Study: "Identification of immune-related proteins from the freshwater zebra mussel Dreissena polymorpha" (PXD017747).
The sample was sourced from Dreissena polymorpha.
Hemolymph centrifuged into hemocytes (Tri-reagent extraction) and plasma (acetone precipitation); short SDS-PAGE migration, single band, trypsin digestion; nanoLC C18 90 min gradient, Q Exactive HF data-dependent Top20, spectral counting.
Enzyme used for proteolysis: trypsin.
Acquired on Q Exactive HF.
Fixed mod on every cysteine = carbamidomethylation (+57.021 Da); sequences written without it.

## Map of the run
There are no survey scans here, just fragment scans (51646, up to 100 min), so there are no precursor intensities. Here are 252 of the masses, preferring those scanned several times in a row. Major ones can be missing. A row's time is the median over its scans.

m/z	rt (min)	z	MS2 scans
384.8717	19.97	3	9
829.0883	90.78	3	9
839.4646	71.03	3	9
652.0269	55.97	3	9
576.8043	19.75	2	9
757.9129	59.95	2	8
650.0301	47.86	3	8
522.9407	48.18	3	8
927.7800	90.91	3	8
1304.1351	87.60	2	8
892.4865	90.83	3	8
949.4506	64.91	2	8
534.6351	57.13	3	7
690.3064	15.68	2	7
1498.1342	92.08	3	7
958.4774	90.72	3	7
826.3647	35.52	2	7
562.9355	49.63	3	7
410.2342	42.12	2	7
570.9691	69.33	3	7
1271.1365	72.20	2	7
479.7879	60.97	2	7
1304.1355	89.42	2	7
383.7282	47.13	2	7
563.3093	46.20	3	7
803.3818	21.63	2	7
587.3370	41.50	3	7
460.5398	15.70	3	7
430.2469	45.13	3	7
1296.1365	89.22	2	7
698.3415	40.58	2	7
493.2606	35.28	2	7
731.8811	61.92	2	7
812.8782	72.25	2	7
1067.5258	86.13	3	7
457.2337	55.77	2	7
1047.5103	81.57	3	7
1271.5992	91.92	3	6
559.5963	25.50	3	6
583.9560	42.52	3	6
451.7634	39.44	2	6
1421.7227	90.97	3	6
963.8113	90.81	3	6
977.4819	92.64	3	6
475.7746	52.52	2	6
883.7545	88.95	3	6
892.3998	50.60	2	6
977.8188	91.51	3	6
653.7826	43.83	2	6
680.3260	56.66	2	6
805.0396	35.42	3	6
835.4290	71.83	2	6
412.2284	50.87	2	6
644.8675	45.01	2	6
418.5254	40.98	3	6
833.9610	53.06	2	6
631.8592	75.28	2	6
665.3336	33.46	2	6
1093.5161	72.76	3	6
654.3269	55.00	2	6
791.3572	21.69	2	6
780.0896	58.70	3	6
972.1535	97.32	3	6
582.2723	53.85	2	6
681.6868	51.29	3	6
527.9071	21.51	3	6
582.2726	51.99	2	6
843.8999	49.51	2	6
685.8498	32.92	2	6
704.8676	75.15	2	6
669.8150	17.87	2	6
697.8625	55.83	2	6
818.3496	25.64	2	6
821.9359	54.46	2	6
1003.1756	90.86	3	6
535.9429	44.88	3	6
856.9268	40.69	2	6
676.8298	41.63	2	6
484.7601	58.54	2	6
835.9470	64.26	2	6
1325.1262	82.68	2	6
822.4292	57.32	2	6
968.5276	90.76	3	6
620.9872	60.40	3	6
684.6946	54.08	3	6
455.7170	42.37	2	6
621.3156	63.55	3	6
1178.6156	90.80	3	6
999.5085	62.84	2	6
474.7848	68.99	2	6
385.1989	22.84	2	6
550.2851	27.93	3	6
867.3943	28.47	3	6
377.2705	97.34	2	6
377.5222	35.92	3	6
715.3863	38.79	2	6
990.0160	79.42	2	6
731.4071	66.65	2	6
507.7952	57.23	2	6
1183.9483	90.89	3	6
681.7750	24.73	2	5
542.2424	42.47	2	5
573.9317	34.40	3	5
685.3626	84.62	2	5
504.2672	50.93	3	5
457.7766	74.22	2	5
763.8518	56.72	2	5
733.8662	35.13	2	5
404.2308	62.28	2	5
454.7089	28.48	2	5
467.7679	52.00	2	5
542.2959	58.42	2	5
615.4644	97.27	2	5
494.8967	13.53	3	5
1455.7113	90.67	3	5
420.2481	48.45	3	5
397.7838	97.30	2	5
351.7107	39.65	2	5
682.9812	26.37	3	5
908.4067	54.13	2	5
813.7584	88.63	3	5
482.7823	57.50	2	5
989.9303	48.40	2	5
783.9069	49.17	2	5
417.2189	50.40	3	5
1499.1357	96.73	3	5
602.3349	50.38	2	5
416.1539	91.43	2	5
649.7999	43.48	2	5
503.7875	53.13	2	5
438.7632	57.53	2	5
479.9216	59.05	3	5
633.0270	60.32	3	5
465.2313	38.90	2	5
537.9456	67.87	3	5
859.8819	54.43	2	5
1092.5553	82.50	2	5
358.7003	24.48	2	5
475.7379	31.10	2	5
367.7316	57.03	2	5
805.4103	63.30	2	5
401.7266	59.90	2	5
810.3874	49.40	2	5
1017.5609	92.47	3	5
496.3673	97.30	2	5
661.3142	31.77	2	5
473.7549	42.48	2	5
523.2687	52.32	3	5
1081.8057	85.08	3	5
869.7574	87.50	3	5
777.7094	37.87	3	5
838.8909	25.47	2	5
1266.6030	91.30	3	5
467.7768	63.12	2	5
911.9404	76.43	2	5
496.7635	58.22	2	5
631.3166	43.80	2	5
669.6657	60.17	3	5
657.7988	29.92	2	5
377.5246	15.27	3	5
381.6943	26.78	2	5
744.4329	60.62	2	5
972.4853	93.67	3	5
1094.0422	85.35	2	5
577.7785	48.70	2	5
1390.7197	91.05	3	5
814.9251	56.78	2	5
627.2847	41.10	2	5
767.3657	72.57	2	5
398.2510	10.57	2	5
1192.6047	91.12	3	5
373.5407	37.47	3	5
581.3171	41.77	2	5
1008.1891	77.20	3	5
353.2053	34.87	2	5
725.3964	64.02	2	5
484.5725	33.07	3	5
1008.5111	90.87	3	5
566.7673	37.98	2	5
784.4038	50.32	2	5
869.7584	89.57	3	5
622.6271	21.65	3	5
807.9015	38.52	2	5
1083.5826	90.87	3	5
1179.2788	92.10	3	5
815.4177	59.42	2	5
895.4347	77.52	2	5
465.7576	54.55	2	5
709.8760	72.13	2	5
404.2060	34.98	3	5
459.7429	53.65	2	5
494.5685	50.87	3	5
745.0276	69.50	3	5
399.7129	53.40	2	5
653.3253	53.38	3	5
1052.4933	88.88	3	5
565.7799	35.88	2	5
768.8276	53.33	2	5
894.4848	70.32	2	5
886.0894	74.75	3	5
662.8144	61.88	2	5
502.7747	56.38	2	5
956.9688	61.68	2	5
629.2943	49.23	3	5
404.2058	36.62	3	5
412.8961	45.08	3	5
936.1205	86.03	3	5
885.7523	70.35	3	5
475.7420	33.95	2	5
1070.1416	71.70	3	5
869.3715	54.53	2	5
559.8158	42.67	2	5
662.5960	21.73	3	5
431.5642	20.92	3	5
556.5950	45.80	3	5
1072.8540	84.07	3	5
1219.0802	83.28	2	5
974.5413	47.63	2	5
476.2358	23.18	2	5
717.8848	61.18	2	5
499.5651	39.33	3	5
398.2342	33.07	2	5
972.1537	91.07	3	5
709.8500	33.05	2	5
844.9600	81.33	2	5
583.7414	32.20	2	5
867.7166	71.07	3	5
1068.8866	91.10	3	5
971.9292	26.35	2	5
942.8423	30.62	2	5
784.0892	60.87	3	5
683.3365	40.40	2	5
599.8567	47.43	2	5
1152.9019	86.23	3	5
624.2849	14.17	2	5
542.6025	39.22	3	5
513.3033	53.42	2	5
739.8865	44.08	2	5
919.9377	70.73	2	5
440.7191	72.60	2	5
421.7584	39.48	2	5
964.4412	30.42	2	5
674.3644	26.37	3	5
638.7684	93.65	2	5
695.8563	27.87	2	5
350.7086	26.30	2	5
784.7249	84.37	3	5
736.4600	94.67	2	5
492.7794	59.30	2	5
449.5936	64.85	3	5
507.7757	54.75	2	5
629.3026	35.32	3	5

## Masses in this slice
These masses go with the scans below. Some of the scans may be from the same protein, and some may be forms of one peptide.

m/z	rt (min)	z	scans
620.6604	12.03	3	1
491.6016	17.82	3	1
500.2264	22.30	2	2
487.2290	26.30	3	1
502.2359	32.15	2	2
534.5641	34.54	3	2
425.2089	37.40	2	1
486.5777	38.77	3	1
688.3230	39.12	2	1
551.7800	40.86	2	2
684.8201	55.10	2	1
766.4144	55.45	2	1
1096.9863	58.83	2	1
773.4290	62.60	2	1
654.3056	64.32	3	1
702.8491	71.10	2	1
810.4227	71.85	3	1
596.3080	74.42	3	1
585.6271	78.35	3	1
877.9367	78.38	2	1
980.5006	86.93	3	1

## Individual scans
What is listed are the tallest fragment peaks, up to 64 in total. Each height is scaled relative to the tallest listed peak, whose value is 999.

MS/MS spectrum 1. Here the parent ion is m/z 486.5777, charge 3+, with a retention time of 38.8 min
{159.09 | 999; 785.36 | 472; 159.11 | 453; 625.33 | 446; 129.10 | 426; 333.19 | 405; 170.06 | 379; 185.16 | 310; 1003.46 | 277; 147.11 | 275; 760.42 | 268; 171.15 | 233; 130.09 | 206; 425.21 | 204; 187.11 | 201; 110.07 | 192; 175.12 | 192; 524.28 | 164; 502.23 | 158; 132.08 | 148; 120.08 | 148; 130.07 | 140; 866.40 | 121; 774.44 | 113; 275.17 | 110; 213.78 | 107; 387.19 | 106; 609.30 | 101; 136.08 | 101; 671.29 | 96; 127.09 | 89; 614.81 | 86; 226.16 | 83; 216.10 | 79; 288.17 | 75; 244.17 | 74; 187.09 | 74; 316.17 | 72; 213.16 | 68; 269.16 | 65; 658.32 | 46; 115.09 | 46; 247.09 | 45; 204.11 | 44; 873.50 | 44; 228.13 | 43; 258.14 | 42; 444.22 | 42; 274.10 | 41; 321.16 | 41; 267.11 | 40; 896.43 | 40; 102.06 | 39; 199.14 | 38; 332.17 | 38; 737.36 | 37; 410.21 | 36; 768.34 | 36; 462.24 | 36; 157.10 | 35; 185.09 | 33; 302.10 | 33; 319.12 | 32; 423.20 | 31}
Labelled peaks:
y1: 147.11
y2: 333.19
y3: 462.24
y4: 609.30
y5: 737.36
y6: 866.40
y7: 1003.46
y7++: 502.23
y9++: 614.81
y9+++: 410.21
y10++: 658.32
b4++: 228.13
b7++: 425.21
y1-H2O: 129.10
y1-NH3: 130.09
y2-NH3: 316.17
y3-H2O: 444.22
a1: 115.09
immonium E: 102.06
immonium H: 110.07
immonium F: 120.08
immonium W: 159.09
Candidate: (carb)-VSPKHEQFEWK
Match confidence: toss-up, 55%
Could also be: VSPK(carb)HEQFEWK (long shot, 20%)
Localization is not certain.
Source protein: Uncharacterized protein (DPMN_036581, A0A9D4RNZ0), if the peptide is right

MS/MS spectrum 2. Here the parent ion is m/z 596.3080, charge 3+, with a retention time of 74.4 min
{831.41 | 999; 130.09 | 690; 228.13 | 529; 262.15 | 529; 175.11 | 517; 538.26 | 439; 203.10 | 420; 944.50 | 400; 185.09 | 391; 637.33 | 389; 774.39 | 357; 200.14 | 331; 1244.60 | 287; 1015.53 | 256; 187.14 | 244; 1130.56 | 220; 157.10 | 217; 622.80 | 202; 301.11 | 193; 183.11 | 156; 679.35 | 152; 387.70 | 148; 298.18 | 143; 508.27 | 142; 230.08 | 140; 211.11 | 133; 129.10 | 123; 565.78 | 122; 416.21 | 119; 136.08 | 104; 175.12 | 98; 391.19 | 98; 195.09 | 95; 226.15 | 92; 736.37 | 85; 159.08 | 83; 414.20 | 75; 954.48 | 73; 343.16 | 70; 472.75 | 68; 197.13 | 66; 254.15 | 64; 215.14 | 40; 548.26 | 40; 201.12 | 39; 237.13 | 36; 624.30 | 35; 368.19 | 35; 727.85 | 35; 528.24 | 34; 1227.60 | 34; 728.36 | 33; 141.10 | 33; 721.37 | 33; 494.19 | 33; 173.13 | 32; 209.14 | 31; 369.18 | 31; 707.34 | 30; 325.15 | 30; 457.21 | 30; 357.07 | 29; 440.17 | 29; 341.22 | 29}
Labelled peaks:
y1: 175.12
y2: 262.15
y3: 391.19
y4: 538.26
y5: 637.33
y6: 774.39
y6++: 387.70
y7: 831.41
y7++: 416.21
y8: 944.50
y8++: 472.75
y9: 1015.53
y9++: 508.27
y10: 1130.56
y10++: 565.78
y11: 1244.60
y11++: 622.80
y12++: 679.35
y13++: 736.37
b2: 203.10
y13-NH3++: 727.85
b2-H2O: 185.09
b3-H2O: 298.18
a2: 175.11
internal TL-CO: 187.14
internal GH: 195.09
internal TL-H2O: 197.13
internal LN-CO: 200.14
internal HV-CO: 209.14
internal TL: 215.14
internal LN: 228.13
internal ND: 230.08
internal HV: 237.13
internal NDA: 301.11
internal LNL: 341.22
internal LND: 343.16
internal LNDA: 414.20
internal NLND: 457.21
Candidate: TTLNLNDALGHVFESR
Match confidence: near certain, 99%
Could also be: -
Source protein: Uncharacterized protein (DPMN_083226, A0A9D4BI20)

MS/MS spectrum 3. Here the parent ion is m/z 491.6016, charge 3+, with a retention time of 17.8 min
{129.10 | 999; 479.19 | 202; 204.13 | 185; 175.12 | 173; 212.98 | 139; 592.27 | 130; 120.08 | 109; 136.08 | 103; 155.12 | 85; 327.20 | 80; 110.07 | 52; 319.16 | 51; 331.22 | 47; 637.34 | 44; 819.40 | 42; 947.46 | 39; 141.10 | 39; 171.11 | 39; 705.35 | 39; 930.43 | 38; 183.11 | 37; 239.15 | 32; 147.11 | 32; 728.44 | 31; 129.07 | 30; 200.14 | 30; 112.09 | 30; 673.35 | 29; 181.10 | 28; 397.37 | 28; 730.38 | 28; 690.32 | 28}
Labelled peaks:
y1: 147.11
y2: 204.13
y3: 319.16
y4: 479.19
y5: 592.27
y6: 705.35
y7: 819.40
y8: 947.46
y11++: 637.34
b2: 200.14
y1-H2O: 129.10
y8-NH3: 930.43
b2-NH3: 183.11
internal PTK: 327.20
Candidate: KAPTKQNLLCN(deam)GK
Match confidence: near certain, 99%
Could also be: -
Source protein: VWFA domain-containing protein (DPMN_143807, A0A9D4JKC9)

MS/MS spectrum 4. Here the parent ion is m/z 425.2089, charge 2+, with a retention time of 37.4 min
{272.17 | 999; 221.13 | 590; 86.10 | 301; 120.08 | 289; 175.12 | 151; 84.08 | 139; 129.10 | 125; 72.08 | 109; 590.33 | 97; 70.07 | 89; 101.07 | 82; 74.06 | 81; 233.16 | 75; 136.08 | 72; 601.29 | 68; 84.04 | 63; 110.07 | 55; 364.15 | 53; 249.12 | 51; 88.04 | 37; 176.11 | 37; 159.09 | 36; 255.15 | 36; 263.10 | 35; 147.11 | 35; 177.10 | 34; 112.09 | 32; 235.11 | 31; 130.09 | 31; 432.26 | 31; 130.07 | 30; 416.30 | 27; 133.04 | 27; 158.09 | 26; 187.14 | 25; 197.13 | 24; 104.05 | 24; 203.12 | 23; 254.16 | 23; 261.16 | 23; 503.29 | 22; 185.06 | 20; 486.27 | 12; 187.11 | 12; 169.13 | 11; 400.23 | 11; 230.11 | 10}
Labelled peaks:
y1: 175.12
y2: 272.17
y4: 486.27
y5: 601.29
b2: 249.12
b3: 364.15
y1-NH3: 158.09
y2-H2O: 254.16
y2-NH3: 255.15
a1: 74.06
a2: 221.13
internal FD-CO: 235.11
internal FD: 263.10
immonium P: 70.07
immonium V: 72.08
immonium D: 88.04
immonium R-NH3: 112.09
immonium F: 120.08
Candidate: TFDVDPR
Match confidence: very likely, 95%
Could also be: -
Source protein: Uncharacterized protein (DPMN_103552, A0A9D4HEH7)

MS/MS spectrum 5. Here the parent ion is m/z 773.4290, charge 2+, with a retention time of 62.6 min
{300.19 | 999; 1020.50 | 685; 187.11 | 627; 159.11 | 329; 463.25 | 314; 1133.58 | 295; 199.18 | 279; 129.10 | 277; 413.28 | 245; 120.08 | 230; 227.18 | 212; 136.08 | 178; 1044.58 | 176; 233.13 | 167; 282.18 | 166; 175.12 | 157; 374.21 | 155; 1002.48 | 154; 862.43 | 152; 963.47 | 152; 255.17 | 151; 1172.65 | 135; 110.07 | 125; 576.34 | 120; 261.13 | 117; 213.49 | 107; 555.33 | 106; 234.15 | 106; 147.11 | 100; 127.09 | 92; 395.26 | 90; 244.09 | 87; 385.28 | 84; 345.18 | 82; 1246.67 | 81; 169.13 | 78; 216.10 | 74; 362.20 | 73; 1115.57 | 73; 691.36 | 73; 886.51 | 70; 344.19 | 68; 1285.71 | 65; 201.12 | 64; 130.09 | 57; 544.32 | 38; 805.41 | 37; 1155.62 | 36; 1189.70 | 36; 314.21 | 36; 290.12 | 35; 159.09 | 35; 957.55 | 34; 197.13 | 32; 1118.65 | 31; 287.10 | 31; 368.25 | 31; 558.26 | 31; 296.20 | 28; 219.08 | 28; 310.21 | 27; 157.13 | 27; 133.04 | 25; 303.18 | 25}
Labelled peaks:
y1: 147.11
y2: 234.15
y3: 362.20
y4: 463.25
y6: 691.36
y7: 805.41
y8: 862.43
y9: 963.47
y10: 1020.50
y11: 1133.58
y12: 1246.67
b2: 187.11
b3: 300.19
b4: 413.28
y1-H2O: 129.10
y1-NH3: 130.09
y3-H2O: 344.19
y3-NH3: 345.18
y10-H2O: 1002.48
y11-H2O: 1115.57
b3-H2O: 282.18
b4-H2O: 395.26
a2: 159.11
a4: 385.28
internal LL-CO: 199.18
internal QS: 216.10
internal LL: 227.18
internal GND: 287.10
Candidate: SVLLLGTGNDITQSK
Match confidence: near certain, 99%
Could also be: -
Source protein: Uncharacterized protein (DPMN_036581, A0A9D4RNZ0)

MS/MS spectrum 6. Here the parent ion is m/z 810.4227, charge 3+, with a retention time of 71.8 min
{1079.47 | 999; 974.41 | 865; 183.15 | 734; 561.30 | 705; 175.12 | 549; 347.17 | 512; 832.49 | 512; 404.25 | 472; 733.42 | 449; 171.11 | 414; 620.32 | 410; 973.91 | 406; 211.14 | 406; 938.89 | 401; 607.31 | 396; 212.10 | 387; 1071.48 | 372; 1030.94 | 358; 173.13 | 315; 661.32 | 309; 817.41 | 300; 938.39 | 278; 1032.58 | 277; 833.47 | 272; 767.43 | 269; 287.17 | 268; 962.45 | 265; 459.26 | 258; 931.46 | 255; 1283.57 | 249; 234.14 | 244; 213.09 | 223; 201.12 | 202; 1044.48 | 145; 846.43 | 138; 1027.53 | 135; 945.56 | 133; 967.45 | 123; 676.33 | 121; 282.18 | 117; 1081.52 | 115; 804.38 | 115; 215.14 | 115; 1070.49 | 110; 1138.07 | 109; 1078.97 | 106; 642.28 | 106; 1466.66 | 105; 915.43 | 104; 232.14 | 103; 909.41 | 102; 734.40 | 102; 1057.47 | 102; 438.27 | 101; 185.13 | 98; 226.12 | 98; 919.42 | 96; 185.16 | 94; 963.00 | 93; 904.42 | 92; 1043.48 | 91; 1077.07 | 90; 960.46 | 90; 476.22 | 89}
Labelled peaks:
y2: 234.14
y4: 404.25
y6: 620.32
y8: 832.49
y9: 945.56
y10: 1032.58
y20++: 1027.53
b3: 212.10
b11: 1071.48
b13: 1283.57
b13++: 642.28
y15-H2O++: 734.40
b15-NH3: 1466.66
internal PGA: 226.12
Candidate: GPGYEGERPGAPDISIVITDGLSK at M+1
Match confidence: very likely, 90%
Could also be: -
Source protein: Uncharacterized protein (DPMN_103552, A0A9D4HEH7)

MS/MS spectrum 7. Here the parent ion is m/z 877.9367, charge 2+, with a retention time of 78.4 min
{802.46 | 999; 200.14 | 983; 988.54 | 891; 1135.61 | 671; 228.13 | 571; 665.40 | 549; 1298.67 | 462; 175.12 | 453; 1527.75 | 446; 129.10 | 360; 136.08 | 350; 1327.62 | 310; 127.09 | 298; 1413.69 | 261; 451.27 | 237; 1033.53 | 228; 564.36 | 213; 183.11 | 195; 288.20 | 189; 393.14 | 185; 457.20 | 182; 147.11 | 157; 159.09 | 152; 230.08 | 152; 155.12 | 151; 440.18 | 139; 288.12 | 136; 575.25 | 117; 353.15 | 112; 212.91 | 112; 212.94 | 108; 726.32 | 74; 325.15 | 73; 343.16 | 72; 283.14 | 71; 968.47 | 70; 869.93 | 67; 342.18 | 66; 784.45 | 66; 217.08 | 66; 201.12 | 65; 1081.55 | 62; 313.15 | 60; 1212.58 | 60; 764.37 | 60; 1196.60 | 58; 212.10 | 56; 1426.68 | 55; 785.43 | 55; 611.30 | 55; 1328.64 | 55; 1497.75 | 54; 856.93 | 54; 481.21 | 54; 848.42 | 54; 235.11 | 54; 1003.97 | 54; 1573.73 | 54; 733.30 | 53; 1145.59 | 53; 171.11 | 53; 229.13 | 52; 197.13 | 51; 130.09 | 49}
Labelled peaks:
y1: 175.12
y2: 288.20
y3: 451.27
y4: 564.36
y5: 665.40
y6: 802.46
y7: 988.54
y8: 1135.61
y9: 1298.67
y10: 1413.69
y11: 1527.75
y11++: 764.37
b2: 228.13
b3: 342.18
b4: 457.20
y6-H2O: 784.45
y6-NH3: 785.43
b3-NH3: 325.15
b4-NH3: 440.18
a2: 200.14
internal ND: 230.08
internal LND: 343.16
internal NDY: 393.14
immonium Y: 136.08
immonium W: 159.09
Candidate: NLNDYFWHTLYIR
Match confidence: likely, 75%
Could also be: -

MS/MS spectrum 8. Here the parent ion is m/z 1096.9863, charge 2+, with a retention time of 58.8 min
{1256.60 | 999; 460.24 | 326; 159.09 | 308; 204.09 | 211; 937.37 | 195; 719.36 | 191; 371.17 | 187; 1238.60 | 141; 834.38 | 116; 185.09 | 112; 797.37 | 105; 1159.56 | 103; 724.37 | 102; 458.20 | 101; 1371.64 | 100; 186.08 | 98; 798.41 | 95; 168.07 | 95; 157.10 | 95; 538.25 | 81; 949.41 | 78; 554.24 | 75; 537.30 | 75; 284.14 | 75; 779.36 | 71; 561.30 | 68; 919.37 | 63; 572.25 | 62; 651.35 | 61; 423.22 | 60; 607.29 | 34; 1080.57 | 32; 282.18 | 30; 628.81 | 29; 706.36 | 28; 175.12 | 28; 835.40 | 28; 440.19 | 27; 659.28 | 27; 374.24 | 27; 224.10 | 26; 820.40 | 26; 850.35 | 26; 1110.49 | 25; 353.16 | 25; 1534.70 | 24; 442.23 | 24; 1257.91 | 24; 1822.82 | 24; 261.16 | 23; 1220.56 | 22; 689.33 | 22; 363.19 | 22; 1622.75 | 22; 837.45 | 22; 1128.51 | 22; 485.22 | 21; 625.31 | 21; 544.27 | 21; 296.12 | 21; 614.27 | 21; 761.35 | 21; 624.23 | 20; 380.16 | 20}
Labelled peaks:
y3: 363.19
y4: 460.24
y5: 561.30
y7: 719.36
y8: 834.38
y9: 949.41
y11: 1159.56
y12: 1256.60
y12++: 628.81
y13: 1371.64
y14: 1534.70
y17: 1822.82
b2: 185.09
b3: 371.17
b4: 458.20
b5: 572.25
b6: 659.28
b8: 937.37
y4-H2O: 442.23
y12-H2O: 1238.60
b3-H2O: 353.16
b4-H2O: 440.19
b5-H2O: 554.24
b8-H2O: 919.37
a2: 157.10
internal PW: 284.14
internal PWSN: 485.22
internal PPLDD: 538.25
immonium W: 159.09
Candidate: SPWSNSYDPPLDDGTTPSEK
Match confidence: near certain, 99%
Could also be: -
Source protein: F-actin-capping protein subunit beta (DPMN_120165, A0A9D4GMS8)

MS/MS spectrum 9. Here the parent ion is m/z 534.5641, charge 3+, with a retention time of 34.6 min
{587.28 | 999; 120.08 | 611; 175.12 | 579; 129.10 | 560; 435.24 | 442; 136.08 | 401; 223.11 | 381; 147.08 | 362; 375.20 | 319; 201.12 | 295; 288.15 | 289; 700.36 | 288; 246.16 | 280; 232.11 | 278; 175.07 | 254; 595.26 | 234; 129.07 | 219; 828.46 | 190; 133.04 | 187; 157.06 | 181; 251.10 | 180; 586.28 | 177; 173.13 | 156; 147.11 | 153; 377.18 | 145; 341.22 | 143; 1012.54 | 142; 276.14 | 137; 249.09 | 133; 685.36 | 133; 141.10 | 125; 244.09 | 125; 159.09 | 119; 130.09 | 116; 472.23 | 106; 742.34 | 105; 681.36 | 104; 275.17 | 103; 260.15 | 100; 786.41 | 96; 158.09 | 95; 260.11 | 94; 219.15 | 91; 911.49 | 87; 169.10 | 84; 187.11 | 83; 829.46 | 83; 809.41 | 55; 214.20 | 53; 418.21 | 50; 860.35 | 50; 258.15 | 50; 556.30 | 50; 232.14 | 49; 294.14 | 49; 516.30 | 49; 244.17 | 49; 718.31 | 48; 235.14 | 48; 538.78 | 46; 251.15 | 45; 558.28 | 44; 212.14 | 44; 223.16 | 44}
Labelled peaks:
y1: 175.12
y3: 435.24
y4: 595.26
y5: 742.34
b2: 288.15
b4: 472.23
b5: 586.28
b7: 860.35
y1-NH3: 158.09
y3-NH3: 418.21
a2: 260.15
a5: 558.28
immonium F: 120.08
immonium C(cam): 133.04
immonium Y: 136.08
Candidate: RMPSNCNFCPYR
Match confidence: near certain, 99%
Could also be: -
Source protein: VWFA domain-containing protein (DPMN_143807, A0A9D4JKC9)

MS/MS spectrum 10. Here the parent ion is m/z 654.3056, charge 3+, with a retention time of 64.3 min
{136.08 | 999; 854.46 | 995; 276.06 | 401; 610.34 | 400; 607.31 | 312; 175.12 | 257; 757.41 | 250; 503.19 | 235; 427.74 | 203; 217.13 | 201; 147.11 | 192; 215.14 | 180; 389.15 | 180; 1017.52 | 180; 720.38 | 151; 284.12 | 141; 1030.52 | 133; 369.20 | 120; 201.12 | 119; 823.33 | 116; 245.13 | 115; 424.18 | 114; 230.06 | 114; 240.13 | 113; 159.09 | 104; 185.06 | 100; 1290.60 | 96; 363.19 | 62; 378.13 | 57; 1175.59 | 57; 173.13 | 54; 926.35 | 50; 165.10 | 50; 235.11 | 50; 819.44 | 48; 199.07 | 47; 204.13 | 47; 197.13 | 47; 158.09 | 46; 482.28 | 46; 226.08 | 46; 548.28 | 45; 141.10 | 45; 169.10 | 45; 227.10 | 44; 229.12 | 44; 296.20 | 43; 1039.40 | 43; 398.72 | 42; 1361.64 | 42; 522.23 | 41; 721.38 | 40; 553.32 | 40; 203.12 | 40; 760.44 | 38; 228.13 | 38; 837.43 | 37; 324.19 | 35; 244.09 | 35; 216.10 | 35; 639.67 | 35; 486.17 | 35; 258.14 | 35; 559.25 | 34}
Labelled peaks:
y1: 175.12
y3: 369.20
y4: 482.28
y5: 553.32
y6: 610.34
y7: 757.41
y8: 854.46
y8++: 427.74
y9: 1017.52
y11: 1175.59
y13: 1361.64
b2: 276.06
b3: 389.15
b4: 503.19
y1-NH3: 158.09
y8-NH3: 837.43
b4-NH3: 486.17
b9-H2O: 926.35
internal PA-CO: 141.10
internal PA: 169.10
internal DL-CO: 201.12
internal PF-CO: 217.13
internal LN: 228.13
internal DL: 229.12
internal ADG: 244.09
internal PF: 245.13
internal PAD: 284.12
immonium Y: 136.08
Candidate: CDLNPADGTYPFGALGHR
Match confidence: near certain, 99%
Could also be: -
Source protein: Phospholipase B-like (DPMN_083818, A0A9D4BIT9)

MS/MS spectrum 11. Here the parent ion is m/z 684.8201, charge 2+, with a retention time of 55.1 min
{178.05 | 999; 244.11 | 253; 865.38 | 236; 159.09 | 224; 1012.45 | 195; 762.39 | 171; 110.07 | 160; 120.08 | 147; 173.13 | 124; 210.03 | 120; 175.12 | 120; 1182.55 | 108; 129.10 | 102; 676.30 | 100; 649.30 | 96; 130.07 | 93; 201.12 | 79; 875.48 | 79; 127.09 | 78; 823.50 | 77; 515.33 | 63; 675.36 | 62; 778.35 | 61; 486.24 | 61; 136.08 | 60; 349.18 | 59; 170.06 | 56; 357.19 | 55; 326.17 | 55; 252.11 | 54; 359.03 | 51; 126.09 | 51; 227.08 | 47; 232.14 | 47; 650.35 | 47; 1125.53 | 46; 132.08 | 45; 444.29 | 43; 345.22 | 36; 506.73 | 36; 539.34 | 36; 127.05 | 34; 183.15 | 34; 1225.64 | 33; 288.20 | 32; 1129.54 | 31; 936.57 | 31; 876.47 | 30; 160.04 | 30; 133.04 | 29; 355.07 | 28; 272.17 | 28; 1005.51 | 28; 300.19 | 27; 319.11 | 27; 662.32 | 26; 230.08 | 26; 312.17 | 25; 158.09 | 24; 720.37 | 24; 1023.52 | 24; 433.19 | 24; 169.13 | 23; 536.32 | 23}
Labelled peaks:
y1: 175.12
y3: 349.18
y4: 486.24
y5: 649.30
y6: 778.35
y7: 865.38
y7++: 433.19
y8: 1012.45
y8++: 506.73
y9: 1125.53
y10: 1182.55
b2: 244.11
b3: 357.19
y1-NH3: 158.09
prec-NH3++: 676.30
immonium H: 110.07
immonium F: 120.08
immonium Y: 136.08
immonium W: 159.09
Candidate: WGLFSEYHSSR
Match confidence: near certain, 99%
Could also be: -
Source protein: VWFA domain-containing protein (DPMN_143807, A0A9D4JKC9)

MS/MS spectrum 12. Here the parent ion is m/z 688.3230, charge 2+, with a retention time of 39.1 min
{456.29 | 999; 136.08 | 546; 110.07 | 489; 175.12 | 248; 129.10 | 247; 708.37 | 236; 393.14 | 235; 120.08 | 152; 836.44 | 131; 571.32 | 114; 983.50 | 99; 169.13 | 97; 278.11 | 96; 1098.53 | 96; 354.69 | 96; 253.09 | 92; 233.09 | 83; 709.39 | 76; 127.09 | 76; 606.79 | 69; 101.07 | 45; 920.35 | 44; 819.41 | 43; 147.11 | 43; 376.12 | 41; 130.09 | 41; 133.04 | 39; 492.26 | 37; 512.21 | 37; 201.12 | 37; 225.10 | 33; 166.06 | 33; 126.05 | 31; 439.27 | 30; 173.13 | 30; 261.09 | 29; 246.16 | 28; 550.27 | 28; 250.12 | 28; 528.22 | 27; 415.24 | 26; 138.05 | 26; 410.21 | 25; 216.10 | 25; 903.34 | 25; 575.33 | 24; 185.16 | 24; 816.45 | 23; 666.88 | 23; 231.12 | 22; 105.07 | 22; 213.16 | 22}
Labelled peaks:
y1: 175.12
y2: 246.16
y4: 456.29
y5: 571.32
y6: 708.37
y6++: 354.69
y7: 836.44
y8: 983.50
y8++: 492.26
y9: 1098.53
y10++: 606.79
b2: 278.11
b3: 393.14
b7: 920.35
y4-NH3: 439.27
y7-NH3: 819.41
y7-NH3++: 410.21
b2-NH3: 261.09
b3-NH3: 376.12
a2: 250.12
internal HD-CO: 225.10
internal HD: 253.09
internal DFQH: 528.22
immonium Q: 101.07
immonium H: 110.07
immonium F: 120.08
immonium Y: 136.08
Candidate: YNDFQHDPLAR
Match confidence: near certain, 99%
Could also be: -
Source protein: Phospholipase B-like (DPMN_083818, A0A9D4BIT9)

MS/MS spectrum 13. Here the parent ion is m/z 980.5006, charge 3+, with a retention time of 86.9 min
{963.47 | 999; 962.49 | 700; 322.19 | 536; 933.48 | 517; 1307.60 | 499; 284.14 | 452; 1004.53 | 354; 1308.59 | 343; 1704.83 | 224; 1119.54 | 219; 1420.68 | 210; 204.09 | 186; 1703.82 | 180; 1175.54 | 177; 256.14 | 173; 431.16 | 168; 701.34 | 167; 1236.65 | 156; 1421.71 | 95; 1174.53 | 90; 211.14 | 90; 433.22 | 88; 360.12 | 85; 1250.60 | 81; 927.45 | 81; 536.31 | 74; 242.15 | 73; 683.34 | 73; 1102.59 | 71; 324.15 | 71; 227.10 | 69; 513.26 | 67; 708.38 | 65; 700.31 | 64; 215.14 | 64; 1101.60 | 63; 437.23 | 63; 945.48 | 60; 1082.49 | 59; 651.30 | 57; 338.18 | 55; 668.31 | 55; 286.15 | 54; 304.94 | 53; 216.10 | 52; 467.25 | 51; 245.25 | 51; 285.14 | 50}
Labelled peaks:
y2: 322.19
y6: 708.38
y8: 933.48
y8++: 467.25
y9: 1004.53
y10: 1119.54
y11: 1250.60
y12: 1307.60
y13: 1420.68
y15: 1703.82
b2: 242.15
b6: 701.34
b8: 927.45
b11: 1236.65
b6-H2O: 683.34
internal PEP: 324.15
internal PEPLV: 536.31
internal PWLGMD: 700.31
y15 isotope: 1704.83
Candidate: IQTQTEPEPLVPWLGMDAPQSLADFR
Match confidence: very likely, 90%
Could also be: -
Source protein: Uncharacterized protein (DPMN_036581, A0A9D4RNZ0)

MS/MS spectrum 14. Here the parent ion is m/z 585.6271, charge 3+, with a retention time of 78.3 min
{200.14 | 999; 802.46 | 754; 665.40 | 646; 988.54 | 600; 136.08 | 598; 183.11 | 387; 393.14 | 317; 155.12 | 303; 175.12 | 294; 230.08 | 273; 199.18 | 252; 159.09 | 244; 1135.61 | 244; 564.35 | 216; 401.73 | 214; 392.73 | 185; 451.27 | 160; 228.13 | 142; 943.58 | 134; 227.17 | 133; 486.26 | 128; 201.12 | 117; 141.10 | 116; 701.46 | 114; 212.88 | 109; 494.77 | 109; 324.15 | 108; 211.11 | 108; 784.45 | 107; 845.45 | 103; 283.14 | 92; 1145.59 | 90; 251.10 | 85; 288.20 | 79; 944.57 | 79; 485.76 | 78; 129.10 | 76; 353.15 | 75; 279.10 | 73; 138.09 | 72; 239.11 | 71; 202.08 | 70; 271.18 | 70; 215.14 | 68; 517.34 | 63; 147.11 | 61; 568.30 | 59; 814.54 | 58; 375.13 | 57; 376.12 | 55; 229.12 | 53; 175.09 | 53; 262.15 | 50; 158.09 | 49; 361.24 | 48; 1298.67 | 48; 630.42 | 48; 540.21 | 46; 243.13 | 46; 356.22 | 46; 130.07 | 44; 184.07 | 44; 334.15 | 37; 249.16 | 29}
Labelled peaks:
y1: 175.12
y2: 288.20
y3: 451.27
y4: 564.35
y5: 665.40
y6: 802.46
y6++: 401.73
y7: 988.54
y7++: 494.77
y8: 1135.61
y8++: 568.30
y9: 1298.67
b2: 228.13
y1-NH3: 158.09
y2-NH3: 271.18
y6-H2O: 784.45
y6-H2O++: 392.73
y7-H2O++: 485.76
y7-NH3++: 486.26
b2-NH3: 211.11
a2: 200.14
internal ND-CO: 202.08
internal TL: 215.14
internal ND: 230.08
internal HT: 239.11
internal DY-CO: 251.10
internal DY: 279.10
internal WH: 324.15
internal FW: 334.15
internal NDY: 393.14
internal NDYF: 540.21
immonium Y: 136.08
immonium W: 159.09
Candidate: NLNDYFWHTLYIR
Match confidence: likely, 75%
Could also be: -

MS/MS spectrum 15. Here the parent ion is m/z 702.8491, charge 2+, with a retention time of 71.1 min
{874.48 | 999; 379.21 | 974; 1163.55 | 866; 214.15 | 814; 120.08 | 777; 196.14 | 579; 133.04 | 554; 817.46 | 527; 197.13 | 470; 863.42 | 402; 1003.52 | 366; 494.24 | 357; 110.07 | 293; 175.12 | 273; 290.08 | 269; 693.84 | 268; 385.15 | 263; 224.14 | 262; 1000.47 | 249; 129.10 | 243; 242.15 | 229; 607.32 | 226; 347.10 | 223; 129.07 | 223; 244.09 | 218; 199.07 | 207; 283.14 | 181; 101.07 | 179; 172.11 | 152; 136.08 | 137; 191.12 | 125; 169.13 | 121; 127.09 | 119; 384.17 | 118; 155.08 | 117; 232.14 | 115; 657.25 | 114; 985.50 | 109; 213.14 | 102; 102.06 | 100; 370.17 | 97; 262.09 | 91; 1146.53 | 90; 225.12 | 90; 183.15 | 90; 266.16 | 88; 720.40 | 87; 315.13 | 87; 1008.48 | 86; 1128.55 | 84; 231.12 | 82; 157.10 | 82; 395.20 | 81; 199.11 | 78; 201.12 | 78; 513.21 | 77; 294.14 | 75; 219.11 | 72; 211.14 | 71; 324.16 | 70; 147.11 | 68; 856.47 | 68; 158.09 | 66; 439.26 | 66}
Labelled peaks:
y1: 175.12
y2: 232.14
y3: 379.21
y4: 494.24
y5: 607.32
y6: 720.40
y7: 817.46
y8: 874.48
y9: 1003.52
y10: 1163.55
b2: 242.15
y1-NH3: 158.09
y8-H2O: 856.47
y9-H2O: 985.50
y10-NH3: 1146.53
b2-H2O: 224.14
b2-NH3: 225.12
b3-H2O: 384.17
b3-NH3: 385.15
b4-H2O: 513.21
b9-H2O: 1008.48
a1: 101.07
a2: 214.15
prec-H2O++: 693.84
internal GP-CO: 127.09
internal GP: 155.08
internal PL-CO: 183.15
internal PL: 211.14
internal CE-CO: 262.09
internal CE: 290.08
internal CEG: 347.10
internal PLLD: 439.26
immonium E: 102.06
immonium F: 120.08
immonium C(cam): 133.04
Candidate: QICEGPLLDFGR
Match confidence: near certain, 99%
Could also be: -
Source protein: Uncharacterized protein (DPMN_103552, A0A9D4HEH7)

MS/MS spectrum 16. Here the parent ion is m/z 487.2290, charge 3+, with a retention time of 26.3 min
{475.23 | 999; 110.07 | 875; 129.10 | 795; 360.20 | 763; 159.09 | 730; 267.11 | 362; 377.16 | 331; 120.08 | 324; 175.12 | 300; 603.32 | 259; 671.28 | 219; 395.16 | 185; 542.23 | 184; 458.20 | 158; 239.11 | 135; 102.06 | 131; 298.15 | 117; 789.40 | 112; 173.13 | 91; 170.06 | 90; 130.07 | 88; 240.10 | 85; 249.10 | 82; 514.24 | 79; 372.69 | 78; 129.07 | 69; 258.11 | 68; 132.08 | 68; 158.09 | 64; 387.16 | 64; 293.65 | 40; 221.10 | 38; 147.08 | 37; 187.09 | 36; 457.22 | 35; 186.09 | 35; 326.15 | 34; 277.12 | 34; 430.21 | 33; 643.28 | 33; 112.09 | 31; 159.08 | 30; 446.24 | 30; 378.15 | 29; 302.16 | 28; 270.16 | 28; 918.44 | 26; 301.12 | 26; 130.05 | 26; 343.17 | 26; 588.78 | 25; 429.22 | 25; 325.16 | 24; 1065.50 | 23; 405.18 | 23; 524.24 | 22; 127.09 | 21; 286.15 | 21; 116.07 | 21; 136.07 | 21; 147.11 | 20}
Labelled peaks:
y1: 175.12
y3: 360.20
y4: 475.23
y5: 603.32
y5++: 302.16
y6: 789.40
y7: 918.44
b2: 267.11
b3: 395.16
b4: 542.23
b5: 671.28
b10++: 643.28
y1-NH3: 158.09
y2-NH3: 286.15
y3-NH3: 343.17
y4-H2O: 457.22
y4-NH3: 458.20
y5-NH3++: 293.65
y9-NH3++: 588.78
b2-H2O: 249.10
b3-H2O: 377.16
a2: 239.11
a4: 514.24
internal GQ: 186.09
internal EQ-H2O: 240.10
internal EQ: 258.11
internal FE: 277.12
internal N(deam)GQ: 301.12
internal EQF-H2O: 387.16
internal EQF: 405.18
internal WKN(deam): 430.21
immonium E: 102.06
immonium H: 110.07
immonium R-NH3: 112.09
immonium F: 120.08
immonium W: 159.09
Candidate: HEQFEWKN(deam)GQR
Match confidence: near certain, 99%
Could also be: -
Source protein: Uncharacterized protein (DPMN_036581, A0A9D4RNZ0)

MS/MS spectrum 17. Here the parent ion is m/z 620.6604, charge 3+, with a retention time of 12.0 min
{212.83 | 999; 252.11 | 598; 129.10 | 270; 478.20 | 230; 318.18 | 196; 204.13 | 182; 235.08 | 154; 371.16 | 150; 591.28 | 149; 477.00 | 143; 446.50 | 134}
Labelled peaks:
y2: 204.13
y3: 318.18
y4: 478.20
y5: 591.28
b2: 252.11
y1-H2O: 129.10
b2-NH3: 235.08
b3-H2O: 371.16
Candidate: HNHKAPTKQNLLCNGK
Match confidence: very likely, 90%
Could also be: -
Source protein: VWFA domain-containing protein (DPMN_143807, A0A9D4JKC9)

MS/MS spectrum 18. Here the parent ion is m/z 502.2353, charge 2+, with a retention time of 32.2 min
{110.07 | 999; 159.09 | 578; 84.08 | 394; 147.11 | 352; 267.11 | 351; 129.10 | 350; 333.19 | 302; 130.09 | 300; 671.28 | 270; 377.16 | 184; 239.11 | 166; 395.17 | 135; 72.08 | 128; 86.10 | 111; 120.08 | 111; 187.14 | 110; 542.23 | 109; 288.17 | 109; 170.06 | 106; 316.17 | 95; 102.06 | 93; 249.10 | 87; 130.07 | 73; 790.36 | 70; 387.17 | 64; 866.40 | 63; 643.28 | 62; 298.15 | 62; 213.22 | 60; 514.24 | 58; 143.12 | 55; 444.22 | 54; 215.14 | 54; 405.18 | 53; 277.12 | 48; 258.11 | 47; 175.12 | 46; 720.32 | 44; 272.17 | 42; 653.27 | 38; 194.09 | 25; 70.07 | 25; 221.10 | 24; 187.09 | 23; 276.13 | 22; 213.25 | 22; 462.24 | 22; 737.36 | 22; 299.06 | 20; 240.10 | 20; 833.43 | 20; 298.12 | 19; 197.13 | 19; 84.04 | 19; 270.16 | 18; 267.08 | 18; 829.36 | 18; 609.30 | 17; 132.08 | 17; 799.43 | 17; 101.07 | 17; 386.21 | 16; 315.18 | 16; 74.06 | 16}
Against scan 16, the neutral mass is about 456.21 Da lighter. The peaks in common include scan 16's b2, b3, b4 and b5. Shifted by that mass: that scan's y5 to 147.11 (y1 here), y6 to 333.19 (y2 here), y7 to 462.24 (y3 here).
Labelled peaks:
y1: 147.11
y2: 333.19
y3: 462.24
y4: 609.30
y5: 737.36
y6: 866.40
b2: 267.11
b3: 395.17
b4: 542.23
b5: 671.28
y1-H2O: 129.10
y1-NH3: 130.09
y2-NH3: 316.17
y3-H2O: 444.22
y5-NH3: 720.32
b2-H2O: 249.10
b3-H2O: 377.16
b5-H2O: 653.27
a2: 239.11
a4: 514.24
a5: 643.28
internal EQ-H2O: 240.10
internal EQ: 258.11
internal QF: 276.13
internal FE: 277.12
internal EQF-H2O: 387.17
internal EQF: 405.18
immonium E-H2O: 84.04
immonium K-NH3: 84.08
immonium Q: 101.07
immonium E: 102.06
immonium H: 110.07
immonium F: 120.08
immonium W: 159.09
Candidate: HEQFEWK
Match confidence: near certain, 99%
Could also be: -
Source protein: Uncharacterized protein (DPMN_036581, A0A9D4RNZ0)

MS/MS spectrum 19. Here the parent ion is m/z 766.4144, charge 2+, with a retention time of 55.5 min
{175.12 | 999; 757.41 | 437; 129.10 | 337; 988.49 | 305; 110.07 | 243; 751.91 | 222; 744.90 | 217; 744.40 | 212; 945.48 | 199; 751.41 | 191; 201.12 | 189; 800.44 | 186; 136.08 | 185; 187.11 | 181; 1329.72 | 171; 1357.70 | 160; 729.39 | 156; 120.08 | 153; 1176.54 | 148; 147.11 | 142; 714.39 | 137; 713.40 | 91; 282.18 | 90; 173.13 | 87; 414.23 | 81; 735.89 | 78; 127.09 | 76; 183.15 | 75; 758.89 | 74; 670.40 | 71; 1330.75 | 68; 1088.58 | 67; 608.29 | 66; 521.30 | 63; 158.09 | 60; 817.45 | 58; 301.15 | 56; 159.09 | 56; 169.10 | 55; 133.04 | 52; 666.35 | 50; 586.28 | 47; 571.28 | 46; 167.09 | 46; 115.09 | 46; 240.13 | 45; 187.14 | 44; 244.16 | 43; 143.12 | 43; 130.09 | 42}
Labelled peaks: none
Candidate: no peptide assigned

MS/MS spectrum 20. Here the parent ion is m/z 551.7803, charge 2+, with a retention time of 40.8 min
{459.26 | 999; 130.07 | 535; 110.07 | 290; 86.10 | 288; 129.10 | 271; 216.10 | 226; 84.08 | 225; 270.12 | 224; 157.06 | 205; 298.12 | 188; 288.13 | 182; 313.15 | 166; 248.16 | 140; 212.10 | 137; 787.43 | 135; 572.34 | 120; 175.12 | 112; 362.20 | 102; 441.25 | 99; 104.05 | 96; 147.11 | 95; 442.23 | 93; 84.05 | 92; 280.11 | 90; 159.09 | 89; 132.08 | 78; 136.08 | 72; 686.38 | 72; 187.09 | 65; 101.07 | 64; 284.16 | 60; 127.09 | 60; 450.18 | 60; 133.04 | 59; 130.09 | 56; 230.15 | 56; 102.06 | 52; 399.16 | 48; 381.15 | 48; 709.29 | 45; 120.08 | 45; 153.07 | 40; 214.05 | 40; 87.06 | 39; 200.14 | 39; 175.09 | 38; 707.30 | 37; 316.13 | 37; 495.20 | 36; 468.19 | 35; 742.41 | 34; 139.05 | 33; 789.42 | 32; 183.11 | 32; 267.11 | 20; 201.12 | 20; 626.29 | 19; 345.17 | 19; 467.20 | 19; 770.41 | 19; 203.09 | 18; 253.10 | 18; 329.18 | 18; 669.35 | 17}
Labelled peaks:
y1: 147.11
y2: 248.16
y3: 362.20
y4: 459.26
y5: 572.34
y6: 686.38
y7: 787.43
b2: 316.13
y1-H2O: 129.10
y1-NH3: 130.09
y2-H2O: 230.15
y3-NH3: 345.17
y4-H2O: 441.25
y4-NH3: 442.23
y6-NH3: 669.35
y7-NH3: 770.41
b2-H2O: 298.12
b3-H2O: 399.16
b5-H2O: 626.29
a1: 102.06
a2: 288.13
internal PN: 212.10
internal TN: 216.10
internal PNT: 313.15
internal TNI: 329.18
immonium E-H2O: 84.05
immonium K-NH3: 84.08
immonium L/I: 86.10
immonium N: 87.06
immonium W: 159.09
Candidate: EWTNIPNTK
Match confidence: near certain, 99%
Could also be: -
Source protein: VWFA domain-containing protein (DPMN_143807, A0A9D4JKC9)

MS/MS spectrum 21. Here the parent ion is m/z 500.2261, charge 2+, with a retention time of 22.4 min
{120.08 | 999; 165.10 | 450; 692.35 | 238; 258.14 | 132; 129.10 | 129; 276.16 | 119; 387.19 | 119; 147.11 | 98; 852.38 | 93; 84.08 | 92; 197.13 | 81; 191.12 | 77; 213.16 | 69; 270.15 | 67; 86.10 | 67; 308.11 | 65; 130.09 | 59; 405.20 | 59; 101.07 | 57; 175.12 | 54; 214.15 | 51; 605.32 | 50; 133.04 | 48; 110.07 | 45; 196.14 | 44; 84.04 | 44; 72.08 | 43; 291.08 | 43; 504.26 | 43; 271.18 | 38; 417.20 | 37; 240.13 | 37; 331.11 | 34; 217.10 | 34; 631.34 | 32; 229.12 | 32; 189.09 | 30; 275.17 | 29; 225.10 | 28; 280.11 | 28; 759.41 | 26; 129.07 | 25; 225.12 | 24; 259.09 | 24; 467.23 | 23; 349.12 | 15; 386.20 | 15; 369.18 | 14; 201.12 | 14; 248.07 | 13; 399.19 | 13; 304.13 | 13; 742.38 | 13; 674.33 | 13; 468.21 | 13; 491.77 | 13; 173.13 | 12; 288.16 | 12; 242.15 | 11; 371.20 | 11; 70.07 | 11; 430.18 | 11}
Labelled peaks:
y1: 147.11
y2: 276.16
y3: 405.20
y4: 504.26
y5: 605.32
y6: 692.35
y7: 852.38
b2: 308.11
y1-H2O: 129.10
y1-NH3: 130.09
y2-H2O: 258.14
y3-H2O: 387.19
y6-H2O: 674.33
a2: 280.11
internal TV-CO: 173.13
internal ST: 189.09
internal TV: 201.12
internal VE: 229.12
internal CS: 248.07
internal EE: 259.09
internal STV-H2O: 270.15
internal STV: 288.16
internal CST-H2O: 331.11
internal CST: 349.12
internal STVE: 417.20
immonium V: 72.08
immonium E-H2O: 84.04
immonium K-NH3: 84.08
immonium F: 120.08
immonium C(cam): 133.04
Candidate: FCSTVEEK
Match confidence: near certain, 99%
Could also be: -
Source protein: VWFA domain-containing protein (DPMN_143807, A0A9D4JKC9)

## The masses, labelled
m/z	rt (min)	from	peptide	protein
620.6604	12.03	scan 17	HNHKAPTKQNLLCNGK	VWFA domain-containing protein (A0A9D4JKC9)
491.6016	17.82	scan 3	KAPTKQNLLCN(deam)GK	VWFA domain-containing protein (A0A9D4JKC9)
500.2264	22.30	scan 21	FCSTVEEK	VWFA domain-containing protein (A0A9D4JKC9)
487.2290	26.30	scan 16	HEQFEWKN(deam)GQR	Uncharacterized protein (A0A9D4RNZ0)
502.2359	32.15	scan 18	HEQFEWK	Uncharacterized protein (A0A9D4RNZ0)
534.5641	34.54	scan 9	RMPSNCNFCPYR	VWFA domain-containing protein (A0A9D4JKC9)
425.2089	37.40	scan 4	TFDVDPR	Uncharacterized protein (A0A9D4HEH7)
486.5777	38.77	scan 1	(carb)-VSPKHEQFEWK (uncertain)	Uncharacterized protein (A0A9D4RNZ0), if the peptide is right
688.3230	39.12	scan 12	YNDFQHDPLAR	Phospholipase B-like (A0A9D4BIT9)
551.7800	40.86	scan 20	EWTNIPNTK	VWFA domain-containing protein (A0A9D4JKC9)
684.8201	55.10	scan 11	WGLFSEYHSSR	VWFA domain-containing protein (A0A9D4JKC9)
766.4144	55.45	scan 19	unassigned	-
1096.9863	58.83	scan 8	SPWSNSYDPPLDDGTTPSEK	F-actin-capping protein subunit beta (A0A9D4GMS8)
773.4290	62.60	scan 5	SVLLLGTGNDITQSK	Uncharacterized protein (A0A9D4RNZ0)
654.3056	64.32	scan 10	CDLNPADGTYPFGALGHR	Phospholipase B-like (A0A9D4BIT9)
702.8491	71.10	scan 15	QICEGPLLDFGR	Uncharacterized protein (A0A9D4HEH7)
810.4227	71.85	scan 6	GPGYEGERPGAPDISIVITDGLSK at M+1	Uncharacterized protein (A0A9D4HEH7)
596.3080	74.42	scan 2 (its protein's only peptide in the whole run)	TTLNLNDALGHVFESR	Uncharacterized protein (A0A9D4BI20) (rests on one peptide)
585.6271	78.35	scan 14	NLNDYFWHTLYIR (uncertain)	-
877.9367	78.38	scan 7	NLNDYFWHTLYIR (uncertain)	-
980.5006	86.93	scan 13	IQTQTEPEPLVPWLGMDAPQSLADFR	Uncharacterized protein (A0A9D4RNZ0)

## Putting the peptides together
- Scans 3, 9, 11, 17, 20 and 21: 6 peptides of VWFA domain-containing protein (DPMN_143807, A0A9D4JKC9). These scans cover residues 78-86, 152-162, 191-198, 207-218 and 252-267 of its 908 residues.
- Scans 4, 6 and 15: 3 peptides of Uncharacterized protein (DPMN_103552, A0A9D4HEH7). These scans cover residues 507-518, 1414-1420 and 1473-1496 of its 1768 residues.
- Scans 5, 13, 16 and 18: 4 peptides of Uncharacterized protein (DPMN_036581, A0A9D4RNZ0). These scans cover residues 271-281, 395-420 and 623-637 of its 1116 residues. Scan 1 may belong here too.
- Scans 10 and 12: 2 peptides of Phospholipase B-like (DPMN_083818, A0A9D4BIT9). These scans cover residues 429-439 and 456-473 of its 541 residues.